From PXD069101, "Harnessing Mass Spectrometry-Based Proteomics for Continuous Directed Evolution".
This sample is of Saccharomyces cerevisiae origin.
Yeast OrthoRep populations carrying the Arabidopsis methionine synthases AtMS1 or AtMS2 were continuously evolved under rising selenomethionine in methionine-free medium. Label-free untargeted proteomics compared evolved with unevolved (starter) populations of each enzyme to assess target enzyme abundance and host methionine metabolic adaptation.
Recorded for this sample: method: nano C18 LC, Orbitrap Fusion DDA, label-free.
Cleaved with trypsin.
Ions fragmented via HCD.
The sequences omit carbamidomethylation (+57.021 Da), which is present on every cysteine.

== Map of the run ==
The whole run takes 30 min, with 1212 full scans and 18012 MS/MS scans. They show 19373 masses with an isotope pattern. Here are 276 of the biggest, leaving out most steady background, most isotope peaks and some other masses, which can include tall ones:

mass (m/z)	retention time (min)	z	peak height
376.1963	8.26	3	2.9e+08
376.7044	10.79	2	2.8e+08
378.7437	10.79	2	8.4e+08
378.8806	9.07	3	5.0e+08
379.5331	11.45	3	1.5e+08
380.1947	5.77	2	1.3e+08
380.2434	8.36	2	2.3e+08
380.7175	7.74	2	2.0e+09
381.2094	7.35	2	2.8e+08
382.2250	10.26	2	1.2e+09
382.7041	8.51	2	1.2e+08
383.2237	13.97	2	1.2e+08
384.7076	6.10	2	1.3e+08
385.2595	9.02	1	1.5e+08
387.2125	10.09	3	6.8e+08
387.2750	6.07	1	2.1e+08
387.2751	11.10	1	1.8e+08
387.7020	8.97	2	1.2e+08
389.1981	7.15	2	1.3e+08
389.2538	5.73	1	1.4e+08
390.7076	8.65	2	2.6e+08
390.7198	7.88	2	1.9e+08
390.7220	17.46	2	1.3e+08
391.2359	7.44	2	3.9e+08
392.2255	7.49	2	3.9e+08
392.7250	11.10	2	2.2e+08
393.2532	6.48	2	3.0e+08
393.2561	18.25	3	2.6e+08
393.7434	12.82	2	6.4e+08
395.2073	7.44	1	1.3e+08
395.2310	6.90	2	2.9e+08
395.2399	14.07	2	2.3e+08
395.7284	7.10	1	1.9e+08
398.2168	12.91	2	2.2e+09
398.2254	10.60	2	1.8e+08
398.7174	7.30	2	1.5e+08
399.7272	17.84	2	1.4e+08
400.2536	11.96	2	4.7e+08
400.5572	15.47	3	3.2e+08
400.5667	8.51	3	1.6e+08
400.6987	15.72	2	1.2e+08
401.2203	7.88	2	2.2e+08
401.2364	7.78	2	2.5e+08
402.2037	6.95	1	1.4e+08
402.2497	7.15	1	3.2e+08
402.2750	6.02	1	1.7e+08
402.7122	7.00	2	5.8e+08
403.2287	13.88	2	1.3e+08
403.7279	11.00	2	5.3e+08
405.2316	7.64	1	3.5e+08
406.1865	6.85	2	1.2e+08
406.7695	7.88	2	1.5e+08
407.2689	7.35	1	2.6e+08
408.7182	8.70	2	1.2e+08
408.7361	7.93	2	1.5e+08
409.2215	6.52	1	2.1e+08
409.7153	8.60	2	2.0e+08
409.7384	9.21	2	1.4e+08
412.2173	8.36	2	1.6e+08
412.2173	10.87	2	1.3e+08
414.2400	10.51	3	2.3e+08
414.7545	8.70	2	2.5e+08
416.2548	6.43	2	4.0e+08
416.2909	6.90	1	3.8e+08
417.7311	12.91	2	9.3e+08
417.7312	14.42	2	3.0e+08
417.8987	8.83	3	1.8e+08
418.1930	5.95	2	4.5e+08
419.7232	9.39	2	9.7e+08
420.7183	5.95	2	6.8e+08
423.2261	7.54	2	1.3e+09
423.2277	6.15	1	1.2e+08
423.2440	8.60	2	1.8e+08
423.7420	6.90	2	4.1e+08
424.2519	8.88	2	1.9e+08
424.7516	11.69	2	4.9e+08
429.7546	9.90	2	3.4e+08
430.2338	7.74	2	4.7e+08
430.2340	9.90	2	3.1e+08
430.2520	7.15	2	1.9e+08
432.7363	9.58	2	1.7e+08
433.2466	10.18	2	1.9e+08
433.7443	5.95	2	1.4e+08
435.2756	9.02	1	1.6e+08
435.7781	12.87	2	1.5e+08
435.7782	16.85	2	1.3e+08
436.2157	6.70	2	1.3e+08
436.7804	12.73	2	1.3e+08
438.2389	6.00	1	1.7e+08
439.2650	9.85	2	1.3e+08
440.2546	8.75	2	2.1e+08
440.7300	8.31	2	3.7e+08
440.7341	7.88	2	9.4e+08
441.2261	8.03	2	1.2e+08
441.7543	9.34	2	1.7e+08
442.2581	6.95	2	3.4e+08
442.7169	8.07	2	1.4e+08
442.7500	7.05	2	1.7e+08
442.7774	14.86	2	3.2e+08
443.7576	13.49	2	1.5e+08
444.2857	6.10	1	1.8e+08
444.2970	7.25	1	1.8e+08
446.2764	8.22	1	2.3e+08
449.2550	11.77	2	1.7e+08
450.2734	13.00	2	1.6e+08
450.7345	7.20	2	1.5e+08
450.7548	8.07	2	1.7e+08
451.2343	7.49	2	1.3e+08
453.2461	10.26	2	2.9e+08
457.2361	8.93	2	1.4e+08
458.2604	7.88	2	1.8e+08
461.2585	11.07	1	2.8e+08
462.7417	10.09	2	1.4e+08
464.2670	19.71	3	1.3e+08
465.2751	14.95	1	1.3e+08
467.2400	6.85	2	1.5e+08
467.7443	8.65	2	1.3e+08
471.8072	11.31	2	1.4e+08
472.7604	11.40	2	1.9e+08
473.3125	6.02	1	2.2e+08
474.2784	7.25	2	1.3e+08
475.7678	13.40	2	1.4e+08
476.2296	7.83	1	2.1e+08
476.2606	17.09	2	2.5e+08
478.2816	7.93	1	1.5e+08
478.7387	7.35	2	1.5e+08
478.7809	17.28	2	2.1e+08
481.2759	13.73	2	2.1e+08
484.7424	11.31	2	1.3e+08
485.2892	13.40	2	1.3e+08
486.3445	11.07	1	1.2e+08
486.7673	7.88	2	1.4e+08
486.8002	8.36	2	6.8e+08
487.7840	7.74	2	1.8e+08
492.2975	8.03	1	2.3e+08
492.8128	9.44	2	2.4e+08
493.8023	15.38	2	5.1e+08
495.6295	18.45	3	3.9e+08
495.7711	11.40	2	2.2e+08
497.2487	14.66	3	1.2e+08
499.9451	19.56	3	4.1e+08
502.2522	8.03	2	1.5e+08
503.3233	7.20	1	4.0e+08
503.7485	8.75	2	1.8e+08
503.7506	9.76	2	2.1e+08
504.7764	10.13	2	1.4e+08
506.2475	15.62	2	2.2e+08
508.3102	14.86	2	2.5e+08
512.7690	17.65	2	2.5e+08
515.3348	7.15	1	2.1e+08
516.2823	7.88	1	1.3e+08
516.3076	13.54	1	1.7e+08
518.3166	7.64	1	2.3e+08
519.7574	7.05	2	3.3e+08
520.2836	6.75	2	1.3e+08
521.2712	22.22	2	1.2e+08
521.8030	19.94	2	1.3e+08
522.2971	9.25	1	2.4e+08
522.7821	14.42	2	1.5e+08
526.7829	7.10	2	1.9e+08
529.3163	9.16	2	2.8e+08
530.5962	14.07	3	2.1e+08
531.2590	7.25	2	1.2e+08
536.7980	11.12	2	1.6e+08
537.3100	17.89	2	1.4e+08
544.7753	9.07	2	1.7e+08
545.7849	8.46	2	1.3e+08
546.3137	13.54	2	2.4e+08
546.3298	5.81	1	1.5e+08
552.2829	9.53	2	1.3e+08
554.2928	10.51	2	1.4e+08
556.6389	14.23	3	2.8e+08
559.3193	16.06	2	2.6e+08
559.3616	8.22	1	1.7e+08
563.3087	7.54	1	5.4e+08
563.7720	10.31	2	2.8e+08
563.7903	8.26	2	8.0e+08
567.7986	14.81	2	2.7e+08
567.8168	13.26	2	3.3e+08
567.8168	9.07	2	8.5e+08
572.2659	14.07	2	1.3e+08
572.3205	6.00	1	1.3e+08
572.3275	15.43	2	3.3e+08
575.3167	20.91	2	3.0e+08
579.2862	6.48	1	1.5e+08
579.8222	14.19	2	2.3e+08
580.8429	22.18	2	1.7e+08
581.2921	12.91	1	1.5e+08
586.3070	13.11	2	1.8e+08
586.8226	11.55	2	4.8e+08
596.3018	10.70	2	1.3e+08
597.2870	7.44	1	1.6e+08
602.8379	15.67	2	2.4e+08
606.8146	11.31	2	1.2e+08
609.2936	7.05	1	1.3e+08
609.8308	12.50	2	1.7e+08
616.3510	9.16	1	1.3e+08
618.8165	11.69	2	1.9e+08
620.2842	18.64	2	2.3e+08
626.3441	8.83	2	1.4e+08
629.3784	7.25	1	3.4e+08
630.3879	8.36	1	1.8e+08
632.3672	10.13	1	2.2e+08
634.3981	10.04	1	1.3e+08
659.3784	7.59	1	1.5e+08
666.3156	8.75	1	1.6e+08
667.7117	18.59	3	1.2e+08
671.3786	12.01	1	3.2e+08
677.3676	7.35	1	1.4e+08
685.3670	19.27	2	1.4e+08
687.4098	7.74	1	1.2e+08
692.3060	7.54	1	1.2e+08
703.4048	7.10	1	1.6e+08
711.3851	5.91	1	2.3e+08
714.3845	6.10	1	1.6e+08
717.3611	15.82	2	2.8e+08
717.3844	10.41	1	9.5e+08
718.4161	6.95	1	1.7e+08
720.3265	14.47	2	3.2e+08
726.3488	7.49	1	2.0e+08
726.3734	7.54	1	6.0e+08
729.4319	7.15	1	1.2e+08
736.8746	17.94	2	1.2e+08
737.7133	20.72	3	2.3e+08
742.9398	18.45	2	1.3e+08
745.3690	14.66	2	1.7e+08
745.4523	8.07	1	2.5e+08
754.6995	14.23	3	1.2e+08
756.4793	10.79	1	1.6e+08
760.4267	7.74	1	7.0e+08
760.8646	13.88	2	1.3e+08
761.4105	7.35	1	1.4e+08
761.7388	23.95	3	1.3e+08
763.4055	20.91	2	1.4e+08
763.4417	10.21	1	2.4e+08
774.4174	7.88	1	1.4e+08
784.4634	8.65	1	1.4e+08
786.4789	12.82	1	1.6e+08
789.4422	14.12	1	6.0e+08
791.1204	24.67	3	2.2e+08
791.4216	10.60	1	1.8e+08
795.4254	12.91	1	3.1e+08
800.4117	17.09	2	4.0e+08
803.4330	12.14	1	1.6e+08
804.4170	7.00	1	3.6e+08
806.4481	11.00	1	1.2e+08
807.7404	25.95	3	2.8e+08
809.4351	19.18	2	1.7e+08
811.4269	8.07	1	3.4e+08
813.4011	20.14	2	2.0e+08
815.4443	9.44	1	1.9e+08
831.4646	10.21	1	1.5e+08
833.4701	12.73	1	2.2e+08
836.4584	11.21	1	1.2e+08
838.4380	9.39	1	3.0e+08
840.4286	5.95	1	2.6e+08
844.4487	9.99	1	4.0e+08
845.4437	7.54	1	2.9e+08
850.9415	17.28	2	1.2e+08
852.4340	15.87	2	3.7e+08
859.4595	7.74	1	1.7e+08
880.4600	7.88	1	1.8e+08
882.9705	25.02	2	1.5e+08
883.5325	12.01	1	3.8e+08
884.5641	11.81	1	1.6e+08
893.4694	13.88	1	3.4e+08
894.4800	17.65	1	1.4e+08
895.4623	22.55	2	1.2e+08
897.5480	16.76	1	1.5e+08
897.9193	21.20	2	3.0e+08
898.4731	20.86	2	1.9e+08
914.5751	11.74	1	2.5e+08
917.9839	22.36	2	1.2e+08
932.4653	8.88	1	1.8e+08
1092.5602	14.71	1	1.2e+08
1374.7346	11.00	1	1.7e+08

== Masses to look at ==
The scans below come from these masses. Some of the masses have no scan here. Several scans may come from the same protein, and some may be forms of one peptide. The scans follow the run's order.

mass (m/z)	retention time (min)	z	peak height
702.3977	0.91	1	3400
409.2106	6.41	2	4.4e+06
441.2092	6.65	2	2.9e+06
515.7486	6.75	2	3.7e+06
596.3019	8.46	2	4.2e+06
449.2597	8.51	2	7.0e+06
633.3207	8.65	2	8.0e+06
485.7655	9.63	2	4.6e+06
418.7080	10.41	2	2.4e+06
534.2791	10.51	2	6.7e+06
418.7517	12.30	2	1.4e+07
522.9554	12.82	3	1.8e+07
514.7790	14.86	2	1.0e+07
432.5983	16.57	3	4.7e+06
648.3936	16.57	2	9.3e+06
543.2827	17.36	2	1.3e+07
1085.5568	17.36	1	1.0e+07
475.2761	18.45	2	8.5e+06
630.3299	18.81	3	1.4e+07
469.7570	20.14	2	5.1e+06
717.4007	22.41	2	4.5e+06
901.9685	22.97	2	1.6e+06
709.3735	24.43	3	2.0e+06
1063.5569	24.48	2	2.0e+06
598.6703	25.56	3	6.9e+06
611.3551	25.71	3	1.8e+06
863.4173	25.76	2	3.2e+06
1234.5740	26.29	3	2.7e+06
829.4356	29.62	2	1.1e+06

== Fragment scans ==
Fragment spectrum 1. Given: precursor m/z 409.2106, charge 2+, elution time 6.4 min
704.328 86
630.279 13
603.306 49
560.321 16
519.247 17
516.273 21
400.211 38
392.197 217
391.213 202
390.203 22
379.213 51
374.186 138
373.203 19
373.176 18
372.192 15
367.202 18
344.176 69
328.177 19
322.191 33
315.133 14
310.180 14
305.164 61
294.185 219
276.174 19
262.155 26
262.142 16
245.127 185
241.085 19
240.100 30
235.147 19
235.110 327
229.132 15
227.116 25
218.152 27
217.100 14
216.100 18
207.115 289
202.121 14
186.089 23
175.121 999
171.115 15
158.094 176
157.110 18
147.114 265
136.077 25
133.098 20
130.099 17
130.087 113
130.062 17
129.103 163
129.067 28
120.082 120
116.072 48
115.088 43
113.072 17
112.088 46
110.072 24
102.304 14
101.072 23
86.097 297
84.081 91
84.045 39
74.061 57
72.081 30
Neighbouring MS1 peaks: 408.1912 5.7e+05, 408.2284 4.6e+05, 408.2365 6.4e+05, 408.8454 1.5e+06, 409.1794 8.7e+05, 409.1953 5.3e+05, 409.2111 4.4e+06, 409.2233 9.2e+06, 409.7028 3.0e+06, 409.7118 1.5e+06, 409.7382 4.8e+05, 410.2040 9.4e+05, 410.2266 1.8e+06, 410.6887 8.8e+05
Proposed peptide: IGQEQDK
P(correct): 99%
Other contenders: n/a
Source protein: Malate dehydrogenase, peroxisomal (MDH3, P32419)
Explained peaks: E-18 immonium = 84.05; K-17 immonium = 84.08; L/I immonium = 86.10; Q immonium = 101.07; y1-18 = 129.10; y1-17 = 130.09; y1 = 147.11; b2 = 171.12; y2 = 262.14; y3-18 = 372.19; y3-17 = 373.18; y3 = 390.20; y4 = 519.25; y5-17 = 630.28; y6 = 704.33

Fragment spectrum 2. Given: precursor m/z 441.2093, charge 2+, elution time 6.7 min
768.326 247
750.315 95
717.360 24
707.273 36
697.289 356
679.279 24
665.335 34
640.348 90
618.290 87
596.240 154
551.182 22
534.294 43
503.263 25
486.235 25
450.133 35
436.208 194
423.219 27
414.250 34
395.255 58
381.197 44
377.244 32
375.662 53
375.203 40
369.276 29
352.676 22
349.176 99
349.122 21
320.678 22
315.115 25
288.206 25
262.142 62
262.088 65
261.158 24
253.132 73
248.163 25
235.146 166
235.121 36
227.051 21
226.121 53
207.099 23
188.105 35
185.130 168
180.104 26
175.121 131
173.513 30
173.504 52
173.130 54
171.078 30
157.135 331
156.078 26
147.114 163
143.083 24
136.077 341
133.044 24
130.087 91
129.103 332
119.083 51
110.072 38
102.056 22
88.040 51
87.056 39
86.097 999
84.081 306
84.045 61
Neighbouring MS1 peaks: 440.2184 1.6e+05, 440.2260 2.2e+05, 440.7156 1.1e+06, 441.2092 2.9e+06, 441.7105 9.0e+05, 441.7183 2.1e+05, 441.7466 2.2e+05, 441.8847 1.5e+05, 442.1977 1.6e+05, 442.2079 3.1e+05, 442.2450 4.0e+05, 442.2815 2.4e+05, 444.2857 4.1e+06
Proposed peptide: LATCSSDK
P(correct): 99%
Other contenders: n/a
Source protein: Protein transport protein SEC13 (SEC13, Q04491)
Explained peaks: K-17 immonium = 84.08; L/I immonium = 86.10; D immonium = 88.04; y1-18 = 129.10; y1-17 = 130.09; C(cam) immonium = 133.04; y1 = 147.11; a2 = 157.14; b2 = 185.13; internal TC = 262.09; y2 = 262.14; internal TCS = 349.12; y3 = 349.18; y7-18^2 = 375.66; y4 = 436.21; internal CSSD = 450.13; y5 = 596.24; y6-18 = 679.28; y6 = 697.29; y7-18 = 750.32; y7 = 768.33

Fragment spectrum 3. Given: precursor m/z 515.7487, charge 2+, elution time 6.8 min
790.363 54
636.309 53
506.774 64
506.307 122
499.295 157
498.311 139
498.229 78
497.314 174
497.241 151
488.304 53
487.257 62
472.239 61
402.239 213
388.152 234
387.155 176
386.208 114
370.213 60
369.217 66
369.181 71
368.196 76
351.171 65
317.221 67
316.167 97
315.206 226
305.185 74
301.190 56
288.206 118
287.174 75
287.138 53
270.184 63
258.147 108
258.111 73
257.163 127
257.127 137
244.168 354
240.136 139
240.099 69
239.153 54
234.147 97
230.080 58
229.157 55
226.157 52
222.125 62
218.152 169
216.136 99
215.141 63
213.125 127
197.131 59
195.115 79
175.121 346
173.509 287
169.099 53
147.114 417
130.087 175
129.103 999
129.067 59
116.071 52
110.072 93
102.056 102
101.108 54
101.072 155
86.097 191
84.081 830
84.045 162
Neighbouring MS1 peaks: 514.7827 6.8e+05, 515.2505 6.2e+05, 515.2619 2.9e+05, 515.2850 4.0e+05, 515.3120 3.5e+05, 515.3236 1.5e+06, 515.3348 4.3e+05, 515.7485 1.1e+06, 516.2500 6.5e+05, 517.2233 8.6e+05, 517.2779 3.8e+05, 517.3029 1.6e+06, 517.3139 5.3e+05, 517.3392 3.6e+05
Proposed peptide: NSTDEHLSK
P(correct): 90%
Other contenders: n/a
Source protein: Glucose-6-phosphate 1-epimerase (YMR099C, Q03161)
Explained peaks: E-18 immonium = 84.05; K-17 immonium = 84.08; L/I immonium = 86.10; K immonium = 101.11; E immonium = 102.06; H immonium = 110.07; y1-18 = 129.10; y1-17 = 130.09; y1 = 147.11; y2-18 = 216.14; y2 = 234.15

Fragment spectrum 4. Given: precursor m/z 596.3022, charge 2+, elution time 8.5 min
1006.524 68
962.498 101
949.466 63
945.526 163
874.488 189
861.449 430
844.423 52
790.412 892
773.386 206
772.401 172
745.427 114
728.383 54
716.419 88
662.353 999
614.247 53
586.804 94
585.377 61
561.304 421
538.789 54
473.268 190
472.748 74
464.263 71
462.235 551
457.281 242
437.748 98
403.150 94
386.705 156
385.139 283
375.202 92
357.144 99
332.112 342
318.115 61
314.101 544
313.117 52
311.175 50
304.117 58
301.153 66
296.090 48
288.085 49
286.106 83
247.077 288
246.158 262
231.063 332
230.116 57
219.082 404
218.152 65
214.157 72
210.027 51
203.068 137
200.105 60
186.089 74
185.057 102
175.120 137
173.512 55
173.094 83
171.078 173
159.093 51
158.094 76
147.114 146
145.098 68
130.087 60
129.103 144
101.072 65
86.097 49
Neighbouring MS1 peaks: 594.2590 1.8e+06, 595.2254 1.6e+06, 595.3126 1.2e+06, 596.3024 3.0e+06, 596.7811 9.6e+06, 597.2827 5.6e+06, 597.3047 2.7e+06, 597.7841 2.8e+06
Proposed peptide: DMAGTMKPAAAK
P(correct): 99%
Other contenders: n/a
Source protein: Pyruvate carboxylase 2 (PYC2, P32327) (or a close relative)
Explained peaks: y1-18 = 129.10; y1-17 = 130.09; y1 = 147.11; y2 = 218.15; a2 = 219.08; internal AGT = 230.12; b2 = 247.08; internal PAAA = 311.18; b3 = 318.12; y9^2 = 437.75; y5 = 457.28; y10-18^2 = 464.26; y10^2 = 473.27; y11^2 = 538.79; y6 = 585.38; y7 = 716.42; y9 = 874.49; y10 = 945.53
Likely also present: DDTAQTVSEAR (2+), giving y1 = 175.12; b2 = 231.06; y2 = 246.16; b3 = 332.11; y3 = 375.20; b4 = 403.15; y4 = 462.24; y5 = 561.30; y6 = 662.35; y7 = 790.41; y8 = 861.45; y9 = 962.50

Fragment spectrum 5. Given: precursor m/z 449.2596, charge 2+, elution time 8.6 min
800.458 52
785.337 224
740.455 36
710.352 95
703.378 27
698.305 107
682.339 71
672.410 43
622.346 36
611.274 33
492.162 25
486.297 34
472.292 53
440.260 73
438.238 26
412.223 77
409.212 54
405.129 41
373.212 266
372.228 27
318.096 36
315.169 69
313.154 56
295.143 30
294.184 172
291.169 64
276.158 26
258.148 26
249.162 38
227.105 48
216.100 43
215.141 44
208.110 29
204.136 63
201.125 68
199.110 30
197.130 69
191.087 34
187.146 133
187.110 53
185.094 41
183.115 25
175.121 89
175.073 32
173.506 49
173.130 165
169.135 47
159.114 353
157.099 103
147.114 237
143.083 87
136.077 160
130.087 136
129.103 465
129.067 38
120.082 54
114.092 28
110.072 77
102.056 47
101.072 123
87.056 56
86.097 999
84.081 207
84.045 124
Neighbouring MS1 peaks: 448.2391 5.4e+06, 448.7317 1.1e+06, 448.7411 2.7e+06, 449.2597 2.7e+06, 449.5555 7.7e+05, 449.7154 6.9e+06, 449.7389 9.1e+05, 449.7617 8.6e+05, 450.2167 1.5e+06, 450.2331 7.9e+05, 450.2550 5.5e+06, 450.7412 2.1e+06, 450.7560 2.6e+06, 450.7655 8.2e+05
Proposed peptide: PSQVIPEK
P(correct): 99%
Other contenders: n/a
Source protein: Alcohol dehydrogenase 5 (ADH5, P38113)
Explained peaks: E-18 immonium = 84.05; K-17 immonium = 84.08; L/I immonium = 86.10; Q immonium = 101.07; E immonium = 102.06; y1-18 = 129.10; y1-17 = 130.09; y1 = 147.11; a2 = 157.10; b2 = 185.09; y2-18 = 258.15; y2 = 276.16; b3-18 = 295.14; b3 = 313.15; internal SQV = 315.17; y3 = 373.21; b4 = 412.22; y4 = 486.30; y7 = 800.46
Likely also present: ISSSDDFK (2+), giving b2 = 201.13; y2 = 294.18; y3 = 409.21; y5 = 611.27; y6 = 698.31; y7 = 785.34

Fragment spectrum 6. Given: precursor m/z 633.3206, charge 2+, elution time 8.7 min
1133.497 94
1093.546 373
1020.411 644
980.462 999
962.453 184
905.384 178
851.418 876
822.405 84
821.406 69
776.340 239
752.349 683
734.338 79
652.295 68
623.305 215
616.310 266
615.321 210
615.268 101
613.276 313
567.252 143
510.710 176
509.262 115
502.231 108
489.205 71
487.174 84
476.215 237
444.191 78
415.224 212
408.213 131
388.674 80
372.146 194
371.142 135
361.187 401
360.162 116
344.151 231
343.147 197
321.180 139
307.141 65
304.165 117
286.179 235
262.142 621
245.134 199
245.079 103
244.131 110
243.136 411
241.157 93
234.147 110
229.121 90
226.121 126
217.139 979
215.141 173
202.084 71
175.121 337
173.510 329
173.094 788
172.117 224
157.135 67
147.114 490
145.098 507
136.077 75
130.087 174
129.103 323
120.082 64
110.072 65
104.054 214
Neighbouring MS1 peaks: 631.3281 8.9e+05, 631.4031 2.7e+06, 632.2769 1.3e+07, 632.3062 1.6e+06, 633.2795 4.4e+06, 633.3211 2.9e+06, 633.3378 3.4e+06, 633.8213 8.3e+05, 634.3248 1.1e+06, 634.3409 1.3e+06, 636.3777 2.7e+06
Proposed peptide: TAIEVENTSSSK
P(correct): 99%
Other contenders: n/a
Source protein: Glucose-6-phosphate 1-epimerase (YMR099C, Q03161)
Explained peaks: y1-18 = 129.10; y1-17 = 130.09; a2 = 145.10; y1 = 147.11; b2 = 173.09; internal IE-28 = 215.14; internal EV = 229.12; y2 = 234.15; internal IE = 243.14; b3 = 286.18; y3 = 321.18; y4 = 408.21; b4 = 415.22; y5 = 509.26; y6 = 623.31; y7-18 = 734.34; y7 = 752.35; y8 = 851.42; y9-18 = 962.45; y9 = 980.46; y10 = 1093.55

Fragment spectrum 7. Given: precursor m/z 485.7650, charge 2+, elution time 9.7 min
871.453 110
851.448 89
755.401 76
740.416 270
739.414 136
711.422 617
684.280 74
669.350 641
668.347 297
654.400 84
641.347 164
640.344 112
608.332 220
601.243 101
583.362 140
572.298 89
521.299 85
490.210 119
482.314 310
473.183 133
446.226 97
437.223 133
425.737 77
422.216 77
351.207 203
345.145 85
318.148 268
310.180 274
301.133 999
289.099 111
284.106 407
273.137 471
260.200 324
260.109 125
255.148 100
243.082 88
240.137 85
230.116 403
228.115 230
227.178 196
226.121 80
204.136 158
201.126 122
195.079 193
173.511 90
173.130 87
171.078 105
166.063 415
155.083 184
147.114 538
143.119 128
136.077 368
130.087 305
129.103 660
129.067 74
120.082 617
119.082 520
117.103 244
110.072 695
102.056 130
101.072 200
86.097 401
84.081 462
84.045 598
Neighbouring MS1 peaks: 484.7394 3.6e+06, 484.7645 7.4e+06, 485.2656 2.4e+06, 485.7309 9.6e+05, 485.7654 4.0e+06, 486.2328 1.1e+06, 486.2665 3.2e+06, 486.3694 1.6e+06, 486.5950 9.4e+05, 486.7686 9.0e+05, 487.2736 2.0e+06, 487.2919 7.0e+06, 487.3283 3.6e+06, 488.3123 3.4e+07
Proposed peptide: VCGATPLPR
P(correct): 90%
Other contenders: n/a
Source protein: T-complex protein 1 subunit theta (CCT8, P47079)
Explained peaks: L/I immonium = 86.10; y2-17 = 255.15; b2 = 260.11; y4 = 482.31; y5 = 583.36; y6 = 654.40; y7 = 711.42; y8 = 871.45

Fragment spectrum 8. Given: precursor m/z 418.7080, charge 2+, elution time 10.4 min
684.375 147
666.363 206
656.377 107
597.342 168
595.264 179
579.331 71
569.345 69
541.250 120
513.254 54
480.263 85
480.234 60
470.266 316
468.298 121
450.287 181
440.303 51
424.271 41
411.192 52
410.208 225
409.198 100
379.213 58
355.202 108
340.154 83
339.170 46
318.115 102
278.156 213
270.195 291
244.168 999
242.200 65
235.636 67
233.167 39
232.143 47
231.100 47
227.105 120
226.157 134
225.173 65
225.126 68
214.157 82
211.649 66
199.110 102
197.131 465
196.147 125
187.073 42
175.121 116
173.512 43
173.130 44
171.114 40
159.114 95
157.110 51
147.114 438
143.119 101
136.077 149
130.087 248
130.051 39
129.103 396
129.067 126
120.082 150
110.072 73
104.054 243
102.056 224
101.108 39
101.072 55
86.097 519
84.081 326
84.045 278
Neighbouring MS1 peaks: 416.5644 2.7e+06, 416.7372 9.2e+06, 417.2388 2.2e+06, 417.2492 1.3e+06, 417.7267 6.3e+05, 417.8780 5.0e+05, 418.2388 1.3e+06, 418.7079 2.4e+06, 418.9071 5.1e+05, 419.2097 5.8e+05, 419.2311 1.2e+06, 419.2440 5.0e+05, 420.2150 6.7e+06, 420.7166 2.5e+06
Proposed peptide: QIDAMMK
P(correct): 99%
Other contenders: n/a
Source protein: T-complex protein 1 subunit theta (CCT8, P47079)
Explained peaks: Q-17 immonium = 84.05; K-17 immonium = 84.08; L/I immonium = 86.10; a1 = 101.07; K immonium = 101.11; M immonium = 104.05; y1-18 = 129.10; y1-17 = 130.09; y1 = 147.11; a2 = 214.16; b2-17 = 225.13; y2 = 278.16; internal DAM = 318.12; b3-18 = 339.17; b3-17 = 340.15; y3 = 409.20; b4-18 = 410.21; b4-17 = 411.19; y4 = 480.23; b5-18 = 541.25; y5 = 595.26

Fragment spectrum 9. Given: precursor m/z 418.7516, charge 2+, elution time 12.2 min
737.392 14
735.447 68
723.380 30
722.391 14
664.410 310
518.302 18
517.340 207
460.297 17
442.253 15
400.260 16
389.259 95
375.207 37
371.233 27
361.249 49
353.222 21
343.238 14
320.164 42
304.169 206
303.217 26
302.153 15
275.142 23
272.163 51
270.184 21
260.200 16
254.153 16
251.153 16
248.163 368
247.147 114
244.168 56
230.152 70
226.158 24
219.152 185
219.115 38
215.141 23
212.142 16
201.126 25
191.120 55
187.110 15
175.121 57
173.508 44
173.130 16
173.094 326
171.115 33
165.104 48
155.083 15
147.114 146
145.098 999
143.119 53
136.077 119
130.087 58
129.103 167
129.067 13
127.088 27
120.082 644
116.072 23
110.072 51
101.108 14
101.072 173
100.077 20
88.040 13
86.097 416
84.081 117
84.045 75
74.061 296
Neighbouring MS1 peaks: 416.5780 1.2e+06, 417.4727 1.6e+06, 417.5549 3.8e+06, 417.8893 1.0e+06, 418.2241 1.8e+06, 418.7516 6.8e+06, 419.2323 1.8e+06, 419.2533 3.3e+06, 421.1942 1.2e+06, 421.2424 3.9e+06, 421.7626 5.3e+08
Proposed peptide: TAFVGITK
P(correct): 99%
Other contenders: n/a
Source protein: Glycine cleavage system H protein, mitochondrial (GCV3, P39726)
Explained peaks: a1 = 74.06; K-17 immonium = 84.08; L/I immonium = 86.10; K immonium = 101.11; F immonium = 120.08; y1-18 = 129.10; y1-17 = 130.09; internal GI-28 = 143.12; a2 = 145.10; y1 = 147.11; b2-18 = 155.08; internal GI = 171.12; b2 = 173.09; internal AF-28 = 191.12; y4-17^2 = 201.13; internal IT = 215.14; internal AF = 219.12; internal FV-28 = 219.15; y2-18 = 230.15; internal FV = 247.15; y2 = 248.16; internal GIT-18 = 254.15; internal VGI = 270.18; internal GIT = 272.16; b3-18 = 302.15; internal FVG = 304.17; b3 = 320.16; y3-18 = 343.24; y3 = 361.25; internal VGIT = 371.23; internal AFVG = 375.21; y4-18 = 400.26; y5 = 517.34; y6 = 664.41; y7 = 735.45

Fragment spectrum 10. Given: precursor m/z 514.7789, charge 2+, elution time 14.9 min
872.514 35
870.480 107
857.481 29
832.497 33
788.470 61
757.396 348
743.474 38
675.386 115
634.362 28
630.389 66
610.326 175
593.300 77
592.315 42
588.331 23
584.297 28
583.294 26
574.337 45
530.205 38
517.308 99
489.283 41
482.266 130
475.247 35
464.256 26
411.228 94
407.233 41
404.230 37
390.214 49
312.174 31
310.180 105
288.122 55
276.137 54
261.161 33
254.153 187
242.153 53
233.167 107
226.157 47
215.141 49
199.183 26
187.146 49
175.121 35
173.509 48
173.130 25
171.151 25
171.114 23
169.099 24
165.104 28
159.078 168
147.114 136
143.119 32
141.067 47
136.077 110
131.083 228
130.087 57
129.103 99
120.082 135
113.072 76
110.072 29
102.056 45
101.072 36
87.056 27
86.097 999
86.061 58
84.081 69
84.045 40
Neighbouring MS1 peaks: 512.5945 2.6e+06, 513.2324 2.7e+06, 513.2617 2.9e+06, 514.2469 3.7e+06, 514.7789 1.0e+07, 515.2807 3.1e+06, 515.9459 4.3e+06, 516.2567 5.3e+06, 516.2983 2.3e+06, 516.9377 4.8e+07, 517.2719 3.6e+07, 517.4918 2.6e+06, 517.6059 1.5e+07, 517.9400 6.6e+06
Proposed peptide: GTLFQATYK
P(correct): 99%
Other contenders: n/a
Source protein: Protein ERP1 (ERP1, Q05359)
Explained peaks: Q-17 immonium = 84.05; K-17 immonium = 84.08; L/I immonium = 86.10; Q immonium = 101.07; F immonium = 120.08; y1-18 = 129.10; y1-17 = 130.09; a2 = 131.08; Y immonium = 136.08; b2-18 = 141.07; y1 = 147.11; b2 = 159.08; internal TL-28 = 187.15; internal TL = 215.14; internal LF-28 = 233.17; b3-18 = 254.15; internal LF = 261.16; internal FQ = 276.14; y2 = 310.18; y3 = 411.23; y4-18 = 464.26; y4 = 482.27; y5-18 = 592.32; y5-17 = 593.30; y5 = 610.33; y6 = 757.40; y7 = 870.48

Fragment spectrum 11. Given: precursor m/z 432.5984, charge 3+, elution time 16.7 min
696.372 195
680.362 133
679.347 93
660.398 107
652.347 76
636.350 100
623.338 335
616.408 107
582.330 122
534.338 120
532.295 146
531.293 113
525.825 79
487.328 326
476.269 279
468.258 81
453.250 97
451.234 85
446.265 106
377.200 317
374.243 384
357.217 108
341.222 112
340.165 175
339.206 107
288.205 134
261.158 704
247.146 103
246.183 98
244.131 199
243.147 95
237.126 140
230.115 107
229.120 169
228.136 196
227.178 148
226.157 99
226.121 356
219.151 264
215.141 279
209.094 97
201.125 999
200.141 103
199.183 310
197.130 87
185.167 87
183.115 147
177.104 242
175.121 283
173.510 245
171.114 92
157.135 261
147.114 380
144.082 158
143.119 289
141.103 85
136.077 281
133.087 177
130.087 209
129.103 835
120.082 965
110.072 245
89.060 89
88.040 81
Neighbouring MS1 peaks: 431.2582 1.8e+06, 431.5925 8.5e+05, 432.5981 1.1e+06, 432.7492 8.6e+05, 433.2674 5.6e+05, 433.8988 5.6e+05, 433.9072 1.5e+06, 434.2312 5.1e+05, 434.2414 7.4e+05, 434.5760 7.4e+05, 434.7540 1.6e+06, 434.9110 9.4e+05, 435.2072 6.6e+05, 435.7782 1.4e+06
Proposed peptide: DLKPQNLLINK
P(correct): 99%
Other contenders: n/a
Source protein: Cyclin-dependent kinase 1 (CDC28, P00546) (or a close relative)
Explained peaks: a1 = 88.04; y1-18 = 129.10; y1-17 = 130.09; y1 = 147.11; a2 = 201.13; b2 = 229.12; y2-18 = 243.15; y2-17 = 244.13; y2 = 261.16; b3-18 = 339.21; internal PQN = 340.17; internal NLL = 341.22; b3 = 357.22; y3 = 374.24; internal PQNL = 453.25; internal KPQN = 468.26; y4 = 487.33; y9-17^2 = 525.83; y9^2 = 534.34; b5 = 582.33; b6-17 = 679.35; b6 = 696.37

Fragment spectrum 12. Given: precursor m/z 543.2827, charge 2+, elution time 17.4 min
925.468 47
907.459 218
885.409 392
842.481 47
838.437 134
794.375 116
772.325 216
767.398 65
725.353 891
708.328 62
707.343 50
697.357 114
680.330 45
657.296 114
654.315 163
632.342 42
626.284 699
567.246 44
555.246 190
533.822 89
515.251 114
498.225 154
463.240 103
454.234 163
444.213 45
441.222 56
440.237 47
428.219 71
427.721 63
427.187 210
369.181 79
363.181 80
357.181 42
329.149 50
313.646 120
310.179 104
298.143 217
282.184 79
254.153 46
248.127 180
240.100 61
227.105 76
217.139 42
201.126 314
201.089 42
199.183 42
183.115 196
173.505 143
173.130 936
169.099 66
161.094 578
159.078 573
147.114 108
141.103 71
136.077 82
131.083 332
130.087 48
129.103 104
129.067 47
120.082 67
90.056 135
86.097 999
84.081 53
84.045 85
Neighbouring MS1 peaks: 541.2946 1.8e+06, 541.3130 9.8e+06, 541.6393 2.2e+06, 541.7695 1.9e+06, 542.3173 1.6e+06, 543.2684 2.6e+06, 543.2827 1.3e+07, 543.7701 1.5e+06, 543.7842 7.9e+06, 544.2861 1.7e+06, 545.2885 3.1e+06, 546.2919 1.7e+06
Proposed peptide: APEAEQVLSAA
P(correct): 99%
Other contenders: n/a
Source protein: Large ribosomal subunit protein eL13B (RPL13B, P40212) (or a close relative)
Explained peaks: E-18 immonium = 84.05; L/I immonium = 86.10; y1 = 90.06; internal SA-28 = 131.08; a2 = 141.10; internal SA = 159.08; y2 = 161.09; b2 = 169.10; internal LS-28 = 173.13; internal LS-18 = 183.12; internal EA = 201.09; internal LS = 201.13; internal PE = 227.11; y3 = 248.13; b3 = 298.14; internal AEQ = 329.15; internal EQV = 357.18; b4 = 369.18; internal PEAE = 427.19; internal AEQV = 428.22; b5 = 498.23; internal PEAEQ = 555.25; b6 = 626.28; internal PEAEQV = 654.32; a7 = 697.36; b7-18 = 707.34; b7-17 = 708.33; b7 = 725.35; b8 = 838.44; b9-18 = 907.46; b9 = 925.47

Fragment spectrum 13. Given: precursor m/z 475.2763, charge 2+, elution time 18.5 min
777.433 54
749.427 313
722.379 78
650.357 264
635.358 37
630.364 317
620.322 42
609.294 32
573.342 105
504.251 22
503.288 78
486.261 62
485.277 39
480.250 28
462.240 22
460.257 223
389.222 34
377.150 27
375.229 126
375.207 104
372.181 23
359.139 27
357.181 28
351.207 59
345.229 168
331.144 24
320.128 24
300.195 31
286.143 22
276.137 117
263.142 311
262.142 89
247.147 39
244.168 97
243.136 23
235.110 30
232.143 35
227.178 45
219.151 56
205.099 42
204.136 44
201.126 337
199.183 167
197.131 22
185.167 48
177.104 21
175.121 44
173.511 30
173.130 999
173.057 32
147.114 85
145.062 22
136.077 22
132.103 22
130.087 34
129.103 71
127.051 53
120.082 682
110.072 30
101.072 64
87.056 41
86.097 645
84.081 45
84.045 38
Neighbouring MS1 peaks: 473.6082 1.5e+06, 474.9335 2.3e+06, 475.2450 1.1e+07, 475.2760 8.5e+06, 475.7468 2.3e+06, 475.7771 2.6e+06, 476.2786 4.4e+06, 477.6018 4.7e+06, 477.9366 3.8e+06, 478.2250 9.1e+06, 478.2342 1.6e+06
Proposed peptide: SLVFQLDK
P(correct): 99%
Other contenders: n/a
Source protein: Malate dehydrogenase, peroxisomal (MDH3, P32419)
Explained peaks: Q-17 immonium = 84.05; K-17 immonium = 84.08; L/I immonium = 86.10; Q immonium = 101.07; F immonium = 120.08; y1-18 = 129.10; y1-17 = 130.09; y1 = 147.11; a2 = 173.13; b2 = 201.13; internal VF-28 = 219.15; internal VF = 247.15; y2 = 262.14; internal FQ = 276.14; b3 = 300.20; internal QLD = 357.18; internal VFQ = 375.21; y3 = 375.23; internal FQL = 389.22; y4-18 = 485.28; y4-17 = 486.26; y4 = 503.29; internal FQLD = 504.25; y5 = 650.36; y6 = 749.43

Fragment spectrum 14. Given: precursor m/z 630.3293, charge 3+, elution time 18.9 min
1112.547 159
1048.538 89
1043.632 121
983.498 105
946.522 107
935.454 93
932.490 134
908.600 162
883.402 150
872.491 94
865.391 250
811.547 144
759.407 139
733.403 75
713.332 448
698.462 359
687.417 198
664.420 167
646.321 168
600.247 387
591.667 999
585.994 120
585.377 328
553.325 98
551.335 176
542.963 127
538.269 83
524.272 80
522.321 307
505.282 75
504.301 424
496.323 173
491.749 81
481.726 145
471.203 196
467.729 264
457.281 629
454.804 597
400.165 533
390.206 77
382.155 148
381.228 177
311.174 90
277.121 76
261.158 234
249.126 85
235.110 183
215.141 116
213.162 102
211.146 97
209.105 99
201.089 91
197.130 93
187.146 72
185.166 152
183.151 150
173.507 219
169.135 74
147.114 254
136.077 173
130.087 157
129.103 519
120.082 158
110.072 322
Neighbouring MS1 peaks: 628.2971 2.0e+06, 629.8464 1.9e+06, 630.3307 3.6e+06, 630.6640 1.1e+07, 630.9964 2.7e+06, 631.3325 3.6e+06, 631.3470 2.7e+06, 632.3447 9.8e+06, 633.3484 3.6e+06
Proposed peptide: DFHAELST(ph)PLLKPVNK
P(correct): 98%
Other contenders: n/a
Source protein: Homocitrate synthase, mitochondrial (LYS21, Q12122)
Explained peaks: H immonium = 110.07; F immonium = 120.08; y1-18 = 129.10; y1-17 = 130.09; y1 = 147.11; internal PV-28 = 169.14; internal PL-28 = 183.15; internal PV = 197.13; internal AE = 201.09; internal HA = 209.11; internal PL = 211.15; a2 = 235.11; y2 = 261.16; internal PVN = 311.17; b3-18 = 382.16; b3 = 400.17; y8^2 = 454.80; y4 = 457.28; b4 = 471.20; y9-98^2 = 496.32; y14^3 = 542.96; y5 = 585.38; b5 = 600.25; y6 = 698.46; b6 = 713.33; y7 = 811.55; b8-98 = 883.40; y8 = 908.60

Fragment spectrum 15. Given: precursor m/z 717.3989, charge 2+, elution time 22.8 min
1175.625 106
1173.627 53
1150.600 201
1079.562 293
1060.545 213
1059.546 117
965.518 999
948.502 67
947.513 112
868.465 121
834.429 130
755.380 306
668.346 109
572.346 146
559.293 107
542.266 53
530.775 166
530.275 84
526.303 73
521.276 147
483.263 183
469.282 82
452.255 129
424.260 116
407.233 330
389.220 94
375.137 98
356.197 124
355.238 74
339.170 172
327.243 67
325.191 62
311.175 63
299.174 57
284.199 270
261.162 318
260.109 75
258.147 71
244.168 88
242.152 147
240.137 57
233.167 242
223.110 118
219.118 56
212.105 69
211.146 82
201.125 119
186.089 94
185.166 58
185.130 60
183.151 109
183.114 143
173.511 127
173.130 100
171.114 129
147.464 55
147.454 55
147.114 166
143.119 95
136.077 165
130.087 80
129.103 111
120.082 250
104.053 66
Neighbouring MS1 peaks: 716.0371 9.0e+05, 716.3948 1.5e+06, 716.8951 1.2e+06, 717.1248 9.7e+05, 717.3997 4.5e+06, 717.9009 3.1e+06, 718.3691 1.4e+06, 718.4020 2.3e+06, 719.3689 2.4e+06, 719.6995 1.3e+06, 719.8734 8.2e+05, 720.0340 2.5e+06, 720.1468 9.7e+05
Proposed peptide: LGIANPISFNPYK
P(correct): 99%
Other contenders: n/a
Source protein: Glucose-signaling factor 2 (GSF2, Q04697)
Explained peaks: F immonium = 120.08; y1-18 = 129.10; y1-17 = 130.09; Y immonium = 136.08; a2 = 143.12; y1 = 147.11; b2 = 171.11; internal IS-28 = 173.13; internal IS-18 = 183.11; internal PI-28 = 183.15; internal IA = 185.13; internal AN = 186.09; internal IS = 201.13; internal PI = 211.15; internal NP = 212.11; internal GIA = 242.15; b3 = 284.20; internal IAN = 299.17; internal NPI = 325.19; a4 = 327.24; b4 = 355.24; internal GIAN = 356.20; y3-18 = 389.22; y3 = 407.23; b5-17 = 452.26; b5 = 469.28; y8^2 = 483.26; y4 = 521.28; internal PISFN = 559.29; y5 = 668.35; y6 = 755.38; y7 = 868.47; y8-18 = 947.51; y8 = 965.52; y9 = 1079.56; y10 = 1150.60

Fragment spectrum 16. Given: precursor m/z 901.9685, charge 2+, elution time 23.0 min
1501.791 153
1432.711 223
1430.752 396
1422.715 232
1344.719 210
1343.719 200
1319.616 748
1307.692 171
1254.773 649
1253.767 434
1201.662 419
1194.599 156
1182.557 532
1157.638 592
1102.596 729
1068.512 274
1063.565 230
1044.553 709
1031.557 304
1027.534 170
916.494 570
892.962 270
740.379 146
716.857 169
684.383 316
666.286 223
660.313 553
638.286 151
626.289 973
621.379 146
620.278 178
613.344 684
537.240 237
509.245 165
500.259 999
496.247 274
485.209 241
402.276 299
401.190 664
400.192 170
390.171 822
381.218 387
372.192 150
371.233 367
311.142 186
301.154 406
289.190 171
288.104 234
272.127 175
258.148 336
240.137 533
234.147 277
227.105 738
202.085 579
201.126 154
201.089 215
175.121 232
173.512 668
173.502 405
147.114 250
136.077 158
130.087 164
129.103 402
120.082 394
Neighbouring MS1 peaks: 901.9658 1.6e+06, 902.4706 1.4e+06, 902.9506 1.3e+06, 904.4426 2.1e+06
Proposed peptide: GTVLLHNAQEMLDFSK
P(correct): 99%
Other contenders: n/a
Source protein: T-complex protein 1 subunit theta (CCT8, P47079)
Explained peaks: F immonium = 120.08; y1-18 = 129.10; y1-17 = 130.09; y1 = 147.11; y2 = 234.15; b3-18 = 240.14; b3 = 258.15; b4 = 371.23; y3 = 381.22; y4 = 496.25; b6 = 621.38; y11^2 = 660.31; y12^2 = 716.86; y6 = 740.38; prec-18^2 = 892.96; b10 = 1063.57; y9 = 1068.51; y10 = 1182.56; b11 = 1194.60; b12 = 1307.69; y11 = 1319.62; b13 = 1422.72; y12 = 1432.71

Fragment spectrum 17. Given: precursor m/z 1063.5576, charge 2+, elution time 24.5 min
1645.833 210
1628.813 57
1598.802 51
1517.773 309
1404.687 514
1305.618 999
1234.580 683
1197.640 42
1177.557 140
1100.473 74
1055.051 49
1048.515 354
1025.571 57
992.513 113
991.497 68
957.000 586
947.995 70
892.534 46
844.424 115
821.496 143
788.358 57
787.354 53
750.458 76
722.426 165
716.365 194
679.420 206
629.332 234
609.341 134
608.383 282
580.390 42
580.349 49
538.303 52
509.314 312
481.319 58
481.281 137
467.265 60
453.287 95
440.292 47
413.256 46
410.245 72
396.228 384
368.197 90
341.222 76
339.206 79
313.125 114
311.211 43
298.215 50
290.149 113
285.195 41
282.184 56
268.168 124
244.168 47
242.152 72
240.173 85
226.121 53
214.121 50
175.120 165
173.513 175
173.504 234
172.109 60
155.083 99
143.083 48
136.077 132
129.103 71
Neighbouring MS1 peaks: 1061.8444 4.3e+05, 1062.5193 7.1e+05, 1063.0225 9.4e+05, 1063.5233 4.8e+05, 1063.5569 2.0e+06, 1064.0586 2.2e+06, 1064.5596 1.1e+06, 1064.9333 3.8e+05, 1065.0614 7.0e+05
Proposed peptide: AAAPGIQLVAGEGFQSPLEDR
P(correct): 99%
Other contenders: n/a
Source protein: Glucose-signaling factor 2 (GSF2, Q04697)
Explained peaks: b2 = 143.08; internal PG = 155.08; y1 = 175.12; b3 = 214.12; internal APG = 226.12; internal IQ = 242.15; internal PGI = 268.17; y2 = 290.15; internal APGI = 339.21; internal QLV = 341.22; b5 = 368.20; internal PGIQ = 396.23; a6 = 453.29; b6 = 481.28; internal PGIQL = 509.31; internal PGIQLV = 608.38; b7 = 609.34; y5 = 629.33; y6 = 716.37; b8 = 722.43; b9 = 821.50; y7 = 844.42; b10 = 892.53; y18-18^2 = 948.00; y18^2 = 957.00; y8 = 991.50; y19^2 = 992.51; y9 = 1048.52; prec-17^2 = 1055.05; y10 = 1177.56; y11 = 1234.58; y12 = 1305.62; y13 = 1404.69; y14 = 1517.77; y15-17 = 1628.81; y15 = 1645.83

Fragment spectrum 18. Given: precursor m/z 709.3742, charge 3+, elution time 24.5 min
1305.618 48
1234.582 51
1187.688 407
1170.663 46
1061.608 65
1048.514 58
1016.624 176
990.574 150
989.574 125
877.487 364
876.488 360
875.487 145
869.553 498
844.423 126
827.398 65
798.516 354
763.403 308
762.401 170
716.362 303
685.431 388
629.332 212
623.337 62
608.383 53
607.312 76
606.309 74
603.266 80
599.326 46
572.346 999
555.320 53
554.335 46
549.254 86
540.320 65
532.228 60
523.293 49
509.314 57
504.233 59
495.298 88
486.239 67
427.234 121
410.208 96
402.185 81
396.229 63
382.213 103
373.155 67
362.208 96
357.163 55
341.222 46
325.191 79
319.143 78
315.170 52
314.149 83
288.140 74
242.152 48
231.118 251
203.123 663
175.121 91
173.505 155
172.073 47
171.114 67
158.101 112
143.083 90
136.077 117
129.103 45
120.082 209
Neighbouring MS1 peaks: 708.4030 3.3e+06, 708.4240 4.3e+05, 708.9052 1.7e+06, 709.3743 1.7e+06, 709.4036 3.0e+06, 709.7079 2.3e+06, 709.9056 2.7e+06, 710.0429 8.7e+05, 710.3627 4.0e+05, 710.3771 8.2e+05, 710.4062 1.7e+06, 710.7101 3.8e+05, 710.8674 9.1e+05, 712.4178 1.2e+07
Same neutral mass as scan 17, in a different charge state and at about the same time. Shared peaks include that scan's b2, y1, y5, y6, y7, y9, y11 and y12.
Proposed peptide: AAAPGIQLVAGEGFQSPLEDR
P(correct): 90%
Other contenders: n/a
Source protein: Glucose-signaling factor 2 (GSF2, Q04697)
Explained peaks: F immonium = 120.08; b2 = 143.08; y1 = 175.12; y5^2 = 315.17; y5 = 629.33; y6 = 716.36; y7-17 = 827.40; y7 = 844.42; y9 = 1048.51; y11 = 1234.58; y12 = 1305.62

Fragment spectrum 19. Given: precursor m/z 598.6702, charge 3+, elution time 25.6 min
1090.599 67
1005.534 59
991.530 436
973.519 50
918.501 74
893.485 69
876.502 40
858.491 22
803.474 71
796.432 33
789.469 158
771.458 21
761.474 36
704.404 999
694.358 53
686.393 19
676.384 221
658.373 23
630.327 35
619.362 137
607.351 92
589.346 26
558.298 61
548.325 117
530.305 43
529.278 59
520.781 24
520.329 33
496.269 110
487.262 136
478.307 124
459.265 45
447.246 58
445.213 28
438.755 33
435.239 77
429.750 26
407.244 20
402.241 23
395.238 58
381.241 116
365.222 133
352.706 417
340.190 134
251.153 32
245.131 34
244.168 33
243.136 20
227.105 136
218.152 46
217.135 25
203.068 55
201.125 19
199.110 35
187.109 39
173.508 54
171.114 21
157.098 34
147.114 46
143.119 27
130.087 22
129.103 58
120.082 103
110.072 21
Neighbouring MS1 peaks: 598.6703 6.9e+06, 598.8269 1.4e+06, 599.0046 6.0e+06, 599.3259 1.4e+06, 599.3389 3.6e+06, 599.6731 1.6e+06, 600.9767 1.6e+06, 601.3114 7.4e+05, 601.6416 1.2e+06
Proposed peptide: SPIHLAGLSDVPEIFAK
P(correct): 99%
Other contenders: n/a
Source protein: Alcohol dehydrogenase 5 (ADH5, P38113)
Explained peaks: H immonium = 110.07; F immonium = 120.08; y1-18 = 129.10; y1-17 = 130.09; internal GL-28 = 143.12; y1 = 147.11; a2 = 157.10; internal GL = 171.11; internal PE-28 = 199.11; y2-17 = 201.13; internal SD = 203.07; y2 = 218.15; internal PE = 227.11; internal EI = 243.14; internal IH = 251.15; internal PEI = 340.19; y6^2 = 352.71; y3 = 365.22; b8^2 = 395.24; y7^2 = 402.24; a4 = 407.24; b9-18^2 = 429.75; b4 = 435.24; b9^2 = 438.76; y4 = 478.31; b10-18^2 = 487.26; b10^2 = 496.27; a5 = 520.33; b5 = 548.33; internal PEIFA = 558.30; y5-18 = 589.35; y5 = 607.35; b6 = 619.36; b7-18 = 658.37; b7 = 676.38; y6-18 = 686.39; y6 = 704.40; a8 = 761.47; b8-18 = 771.46; b8 = 789.47; y7 = 803.47; b9-18 = 858.49; b9 = 876.50; y8 = 918.50; b10-18 = 973.52; b10 = 991.53; y9 = 1005.53; b11 = 1090.60

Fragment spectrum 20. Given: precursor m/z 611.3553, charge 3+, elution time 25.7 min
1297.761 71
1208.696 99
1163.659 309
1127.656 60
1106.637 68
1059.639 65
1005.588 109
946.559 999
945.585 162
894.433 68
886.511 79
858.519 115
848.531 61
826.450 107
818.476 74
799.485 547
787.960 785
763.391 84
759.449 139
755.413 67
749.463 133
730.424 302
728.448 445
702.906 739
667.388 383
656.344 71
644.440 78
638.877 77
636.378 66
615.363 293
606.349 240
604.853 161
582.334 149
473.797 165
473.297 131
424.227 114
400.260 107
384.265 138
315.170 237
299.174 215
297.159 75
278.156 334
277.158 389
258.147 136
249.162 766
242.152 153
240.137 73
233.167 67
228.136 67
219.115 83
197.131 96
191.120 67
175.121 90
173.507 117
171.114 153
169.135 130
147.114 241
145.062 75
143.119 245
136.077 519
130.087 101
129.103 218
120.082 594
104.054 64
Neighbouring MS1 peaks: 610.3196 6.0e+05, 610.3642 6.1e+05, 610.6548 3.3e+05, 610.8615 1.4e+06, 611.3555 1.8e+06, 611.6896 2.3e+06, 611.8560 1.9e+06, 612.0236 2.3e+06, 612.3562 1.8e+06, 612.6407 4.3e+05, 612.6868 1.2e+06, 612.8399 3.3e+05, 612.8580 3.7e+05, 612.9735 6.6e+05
Proposed peptide: SGIGIAGIGTFKPELIMK
P(correct): 99%
Other contenders: n/a
Source protein: V-type proton ATPase subunit c' (VMA11, P32842)
Explained peaks: M immonium = 104.05; F immonium = 120.08; y1-18 = 129.10; y1-17 = 130.09; internal GI-28 = 143.12; b2 = 145.06; y1 = 147.11; internal GI = 171.11; internal GIG = 228.14; b3-18 = 240.14; internal GIA = 242.15; b3 = 258.15; y2 = 278.16; b4-18 = 297.16; internal GIAG = 299.17; b4 = 315.17; y10^2 = 582.33; y5-18 = 615.36; y11^2 = 638.88; y12^2 = 667.39; y13^2 = 702.91; y6 = 730.42; y14^2 = 759.45; y15^2 = 787.96; y7 = 858.52; y8 = 1005.59; y9 = 1106.64; y10 = 1163.66

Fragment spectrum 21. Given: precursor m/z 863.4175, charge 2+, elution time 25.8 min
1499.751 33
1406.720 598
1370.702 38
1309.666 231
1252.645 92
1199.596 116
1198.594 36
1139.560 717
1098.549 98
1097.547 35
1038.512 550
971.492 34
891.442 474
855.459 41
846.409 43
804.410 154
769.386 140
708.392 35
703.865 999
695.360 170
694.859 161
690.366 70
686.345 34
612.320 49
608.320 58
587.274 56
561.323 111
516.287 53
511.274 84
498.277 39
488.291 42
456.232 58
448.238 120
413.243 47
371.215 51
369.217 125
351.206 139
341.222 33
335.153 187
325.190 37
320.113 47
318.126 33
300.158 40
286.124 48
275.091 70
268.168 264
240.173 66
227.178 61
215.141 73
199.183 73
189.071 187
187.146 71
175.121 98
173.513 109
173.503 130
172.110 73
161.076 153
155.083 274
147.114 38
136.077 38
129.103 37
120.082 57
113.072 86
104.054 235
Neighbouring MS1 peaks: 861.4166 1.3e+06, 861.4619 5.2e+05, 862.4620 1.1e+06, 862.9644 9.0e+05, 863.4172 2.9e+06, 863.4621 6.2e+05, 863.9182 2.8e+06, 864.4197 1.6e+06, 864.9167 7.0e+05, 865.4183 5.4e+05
Proposed peptide: GMMPGLTFSNELICR
P(correct): 99%
Other contenders: n/a
Source protein: Ribonucleoside-diphosphate reductase small chain 1 (RNR2, P09938)
Explained peaks: M immonium = 104.05; F immonium = 120.08; internal PG = 155.08; a2 = 161.08; y1 = 175.12; internal LT-28 = 187.15; b2 = 189.07; internal LI-28 = 199.18; internal LT = 215.14; internal LI = 227.18; internal PGL = 268.17; internal MPG = 286.12; y2-17 = 318.13; b3 = 320.11; y2 = 335.15; internal PGLT = 369.22; y3 = 448.24; internal PGLTF = 516.29; y4 = 561.32; b6 = 587.27; y5 = 690.37; y12-18^2 = 694.86; y12-18^2 isotope = 695.36; y12^2 = 703.87; y13^2 = 769.39; y6 = 804.41; y7 = 891.44; y8 = 1038.51; y9 = 1139.56; y10 = 1252.65; y11 = 1309.67; y12 = 1406.72

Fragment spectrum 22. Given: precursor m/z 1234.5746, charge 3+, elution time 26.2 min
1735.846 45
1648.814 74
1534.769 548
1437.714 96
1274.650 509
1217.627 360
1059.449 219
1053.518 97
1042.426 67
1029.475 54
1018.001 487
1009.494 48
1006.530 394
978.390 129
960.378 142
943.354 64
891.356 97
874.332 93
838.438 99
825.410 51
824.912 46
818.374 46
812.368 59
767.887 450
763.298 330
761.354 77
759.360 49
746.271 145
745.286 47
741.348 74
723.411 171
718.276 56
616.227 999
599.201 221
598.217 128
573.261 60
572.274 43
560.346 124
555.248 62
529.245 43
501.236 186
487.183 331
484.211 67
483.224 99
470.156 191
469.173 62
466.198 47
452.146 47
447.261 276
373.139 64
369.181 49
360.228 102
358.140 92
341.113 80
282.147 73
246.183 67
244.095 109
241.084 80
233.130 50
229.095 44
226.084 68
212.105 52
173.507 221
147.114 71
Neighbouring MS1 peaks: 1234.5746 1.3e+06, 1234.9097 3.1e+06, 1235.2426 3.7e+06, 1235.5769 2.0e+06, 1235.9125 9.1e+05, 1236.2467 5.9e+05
Proposed peptide: (ac)-SENNEFQSVTESTTAPTTSNPYGPNPADYLSNVK
P(correct): 99%
Other contenders: n/a
Source protein: Homocitrate synthase, mitochondrial (LYS21, Q12122)
Explained peaks: y1 = 147.11; internal NP = 212.11; internal EN-18 = 226.08; internal NN = 229.10; b2-18 = 241.08; internal EN = 244.10; y2 = 246.18; internal ENN = 358.14; y3 = 360.23; b3 = 373.14; y4 = 447.26; b4-18 = 469.17; b4-17 = 470.16; b4 = 487.18; internal PTTSN = 501.24; internal PYGPN = 529.25; y5 = 560.35; b5-18 = 598.22; b5-17 = 599.20; b5 = 616.23; y6 = 723.41; b6-18 = 745.29; b6-17 = 746.27; b6 = 763.30; y14^2 = 767.89; y15^2 = 824.91; y15^2 isotope = 825.41; y7 = 838.44; b7-17 = 874.33; b7 = 891.36; b8-18 = 960.38; b8 = 978.39; y9 = 1006.53; y19-17^2 = 1009.49; y19^2 = 1018.00; y20^2 = 1053.52; b9-18 = 1059.45; y11 = 1217.63; y12 = 1274.65; y13 = 1437.71; y14 = 1534.77; y15 = 1648.81; y16 = 1735.85

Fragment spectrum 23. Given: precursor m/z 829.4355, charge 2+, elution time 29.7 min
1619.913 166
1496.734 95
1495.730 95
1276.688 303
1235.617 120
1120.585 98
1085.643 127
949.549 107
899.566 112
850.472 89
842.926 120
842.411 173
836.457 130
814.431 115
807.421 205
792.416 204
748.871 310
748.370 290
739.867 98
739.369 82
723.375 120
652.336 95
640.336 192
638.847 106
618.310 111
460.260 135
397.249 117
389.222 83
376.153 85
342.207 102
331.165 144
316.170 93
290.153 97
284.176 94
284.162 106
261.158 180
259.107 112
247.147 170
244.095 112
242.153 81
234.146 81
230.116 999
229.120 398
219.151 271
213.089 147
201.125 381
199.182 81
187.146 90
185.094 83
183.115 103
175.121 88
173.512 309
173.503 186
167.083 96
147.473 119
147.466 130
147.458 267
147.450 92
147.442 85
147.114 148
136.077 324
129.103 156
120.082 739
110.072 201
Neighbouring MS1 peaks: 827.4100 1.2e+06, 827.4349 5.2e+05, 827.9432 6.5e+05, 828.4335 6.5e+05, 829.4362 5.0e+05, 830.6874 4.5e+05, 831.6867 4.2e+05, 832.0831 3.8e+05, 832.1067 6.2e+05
Proposed peptide: no reliable match

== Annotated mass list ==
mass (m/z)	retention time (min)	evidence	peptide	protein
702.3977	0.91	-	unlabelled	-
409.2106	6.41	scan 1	IGQEQDK	MDH3
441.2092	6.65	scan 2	LATCSSDK	SEC13
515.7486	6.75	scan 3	NSTDEHLSK	YMR099C
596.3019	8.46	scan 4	DMAGTMKPAAAK	PYC2 (or a close relative)
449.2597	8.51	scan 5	PSQVIPEK	ADH5
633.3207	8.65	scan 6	TAIEVENTSSSK	YMR099C
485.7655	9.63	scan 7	VCGATPLPR	CCT8
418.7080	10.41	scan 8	QIDAMMK	CCT8
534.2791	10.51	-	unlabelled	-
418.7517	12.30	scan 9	TAFVGITK	GCV3
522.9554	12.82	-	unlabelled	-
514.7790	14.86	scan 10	GTLFQATYK	ERP1
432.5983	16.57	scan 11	DLKPQNLLINK	CDC28 (or a close relative)
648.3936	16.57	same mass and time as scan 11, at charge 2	DLKPQNLLINK	CDC28 (or a close relative)
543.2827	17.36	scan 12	APEAEQVLSAA	RPL13B (or a close relative)
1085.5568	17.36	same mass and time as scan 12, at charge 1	APEAEQVLSAA	RPL13B (or a close relative)
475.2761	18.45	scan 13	SLVFQLDK	MDH3
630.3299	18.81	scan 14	DFHAELST(ph)PLLKPVNK	LYS21
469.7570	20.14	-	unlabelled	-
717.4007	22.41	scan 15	LGIANPISFNPYK	GSF2
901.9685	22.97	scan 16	GTVLLHNAQEMLDFSK	CCT8
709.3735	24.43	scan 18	AAAPGIQLVAGEGFQSPLEDR	GSF2
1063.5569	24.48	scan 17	AAAPGIQLVAGEGFQSPLEDR	GSF2
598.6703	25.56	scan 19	SPIHLAGLSDVPEIFAK	ADH5
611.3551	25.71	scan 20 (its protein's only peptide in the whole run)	SGIGIAGIGTFKPELIMK	VMA11 (rests on one peptide)
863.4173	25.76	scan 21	GMMPGLTFSNELICR	RNR2
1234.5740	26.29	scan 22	(ac)-SENNEFQSVTESTTAPTTSNPYGPNPADYLSNVK	LYS21
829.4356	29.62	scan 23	unlabelled	-

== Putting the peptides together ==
- Scans 1 and 13: 2 peptides of Malate dehydrogenase, peroxisomal (MDH3, P32419). These scans cover residues 168-174 and 200-207 of its 343 residues.
- Scans 3 and 6: 2 peptides of Glucose-6-phosphate 1-epimerase (YMR099C, Q03161). These scans cover residues 70-78 and 139-150 of its 297 residues.
- Scans 5 and 19: 2 peptides of Alcohol dehydrogenase 5 (ADH5, P38113). These scans cover residues 2-9 and 319-335 of its 351 residues.
- Scans 7, 8 and 16: 3 peptides of T-complex protein 1 subunit theta (CCT8, P47079). These scans cover residues 263-278, 283-289 and 335-343 of its 568 residues.
- Scans 14 and 22: 2 peptides of Homocitrate synthase, mitochondrial (LYS21, Q12122). These scans cover residues 2-35 and 403-418 of its 440 residues.
- Scans 15, 17 and 18: 2 peptides of Glucose-signaling factor 2 (GSF2, Q04697). These scans cover residues 200-212 and 286-306 of its 403 residues.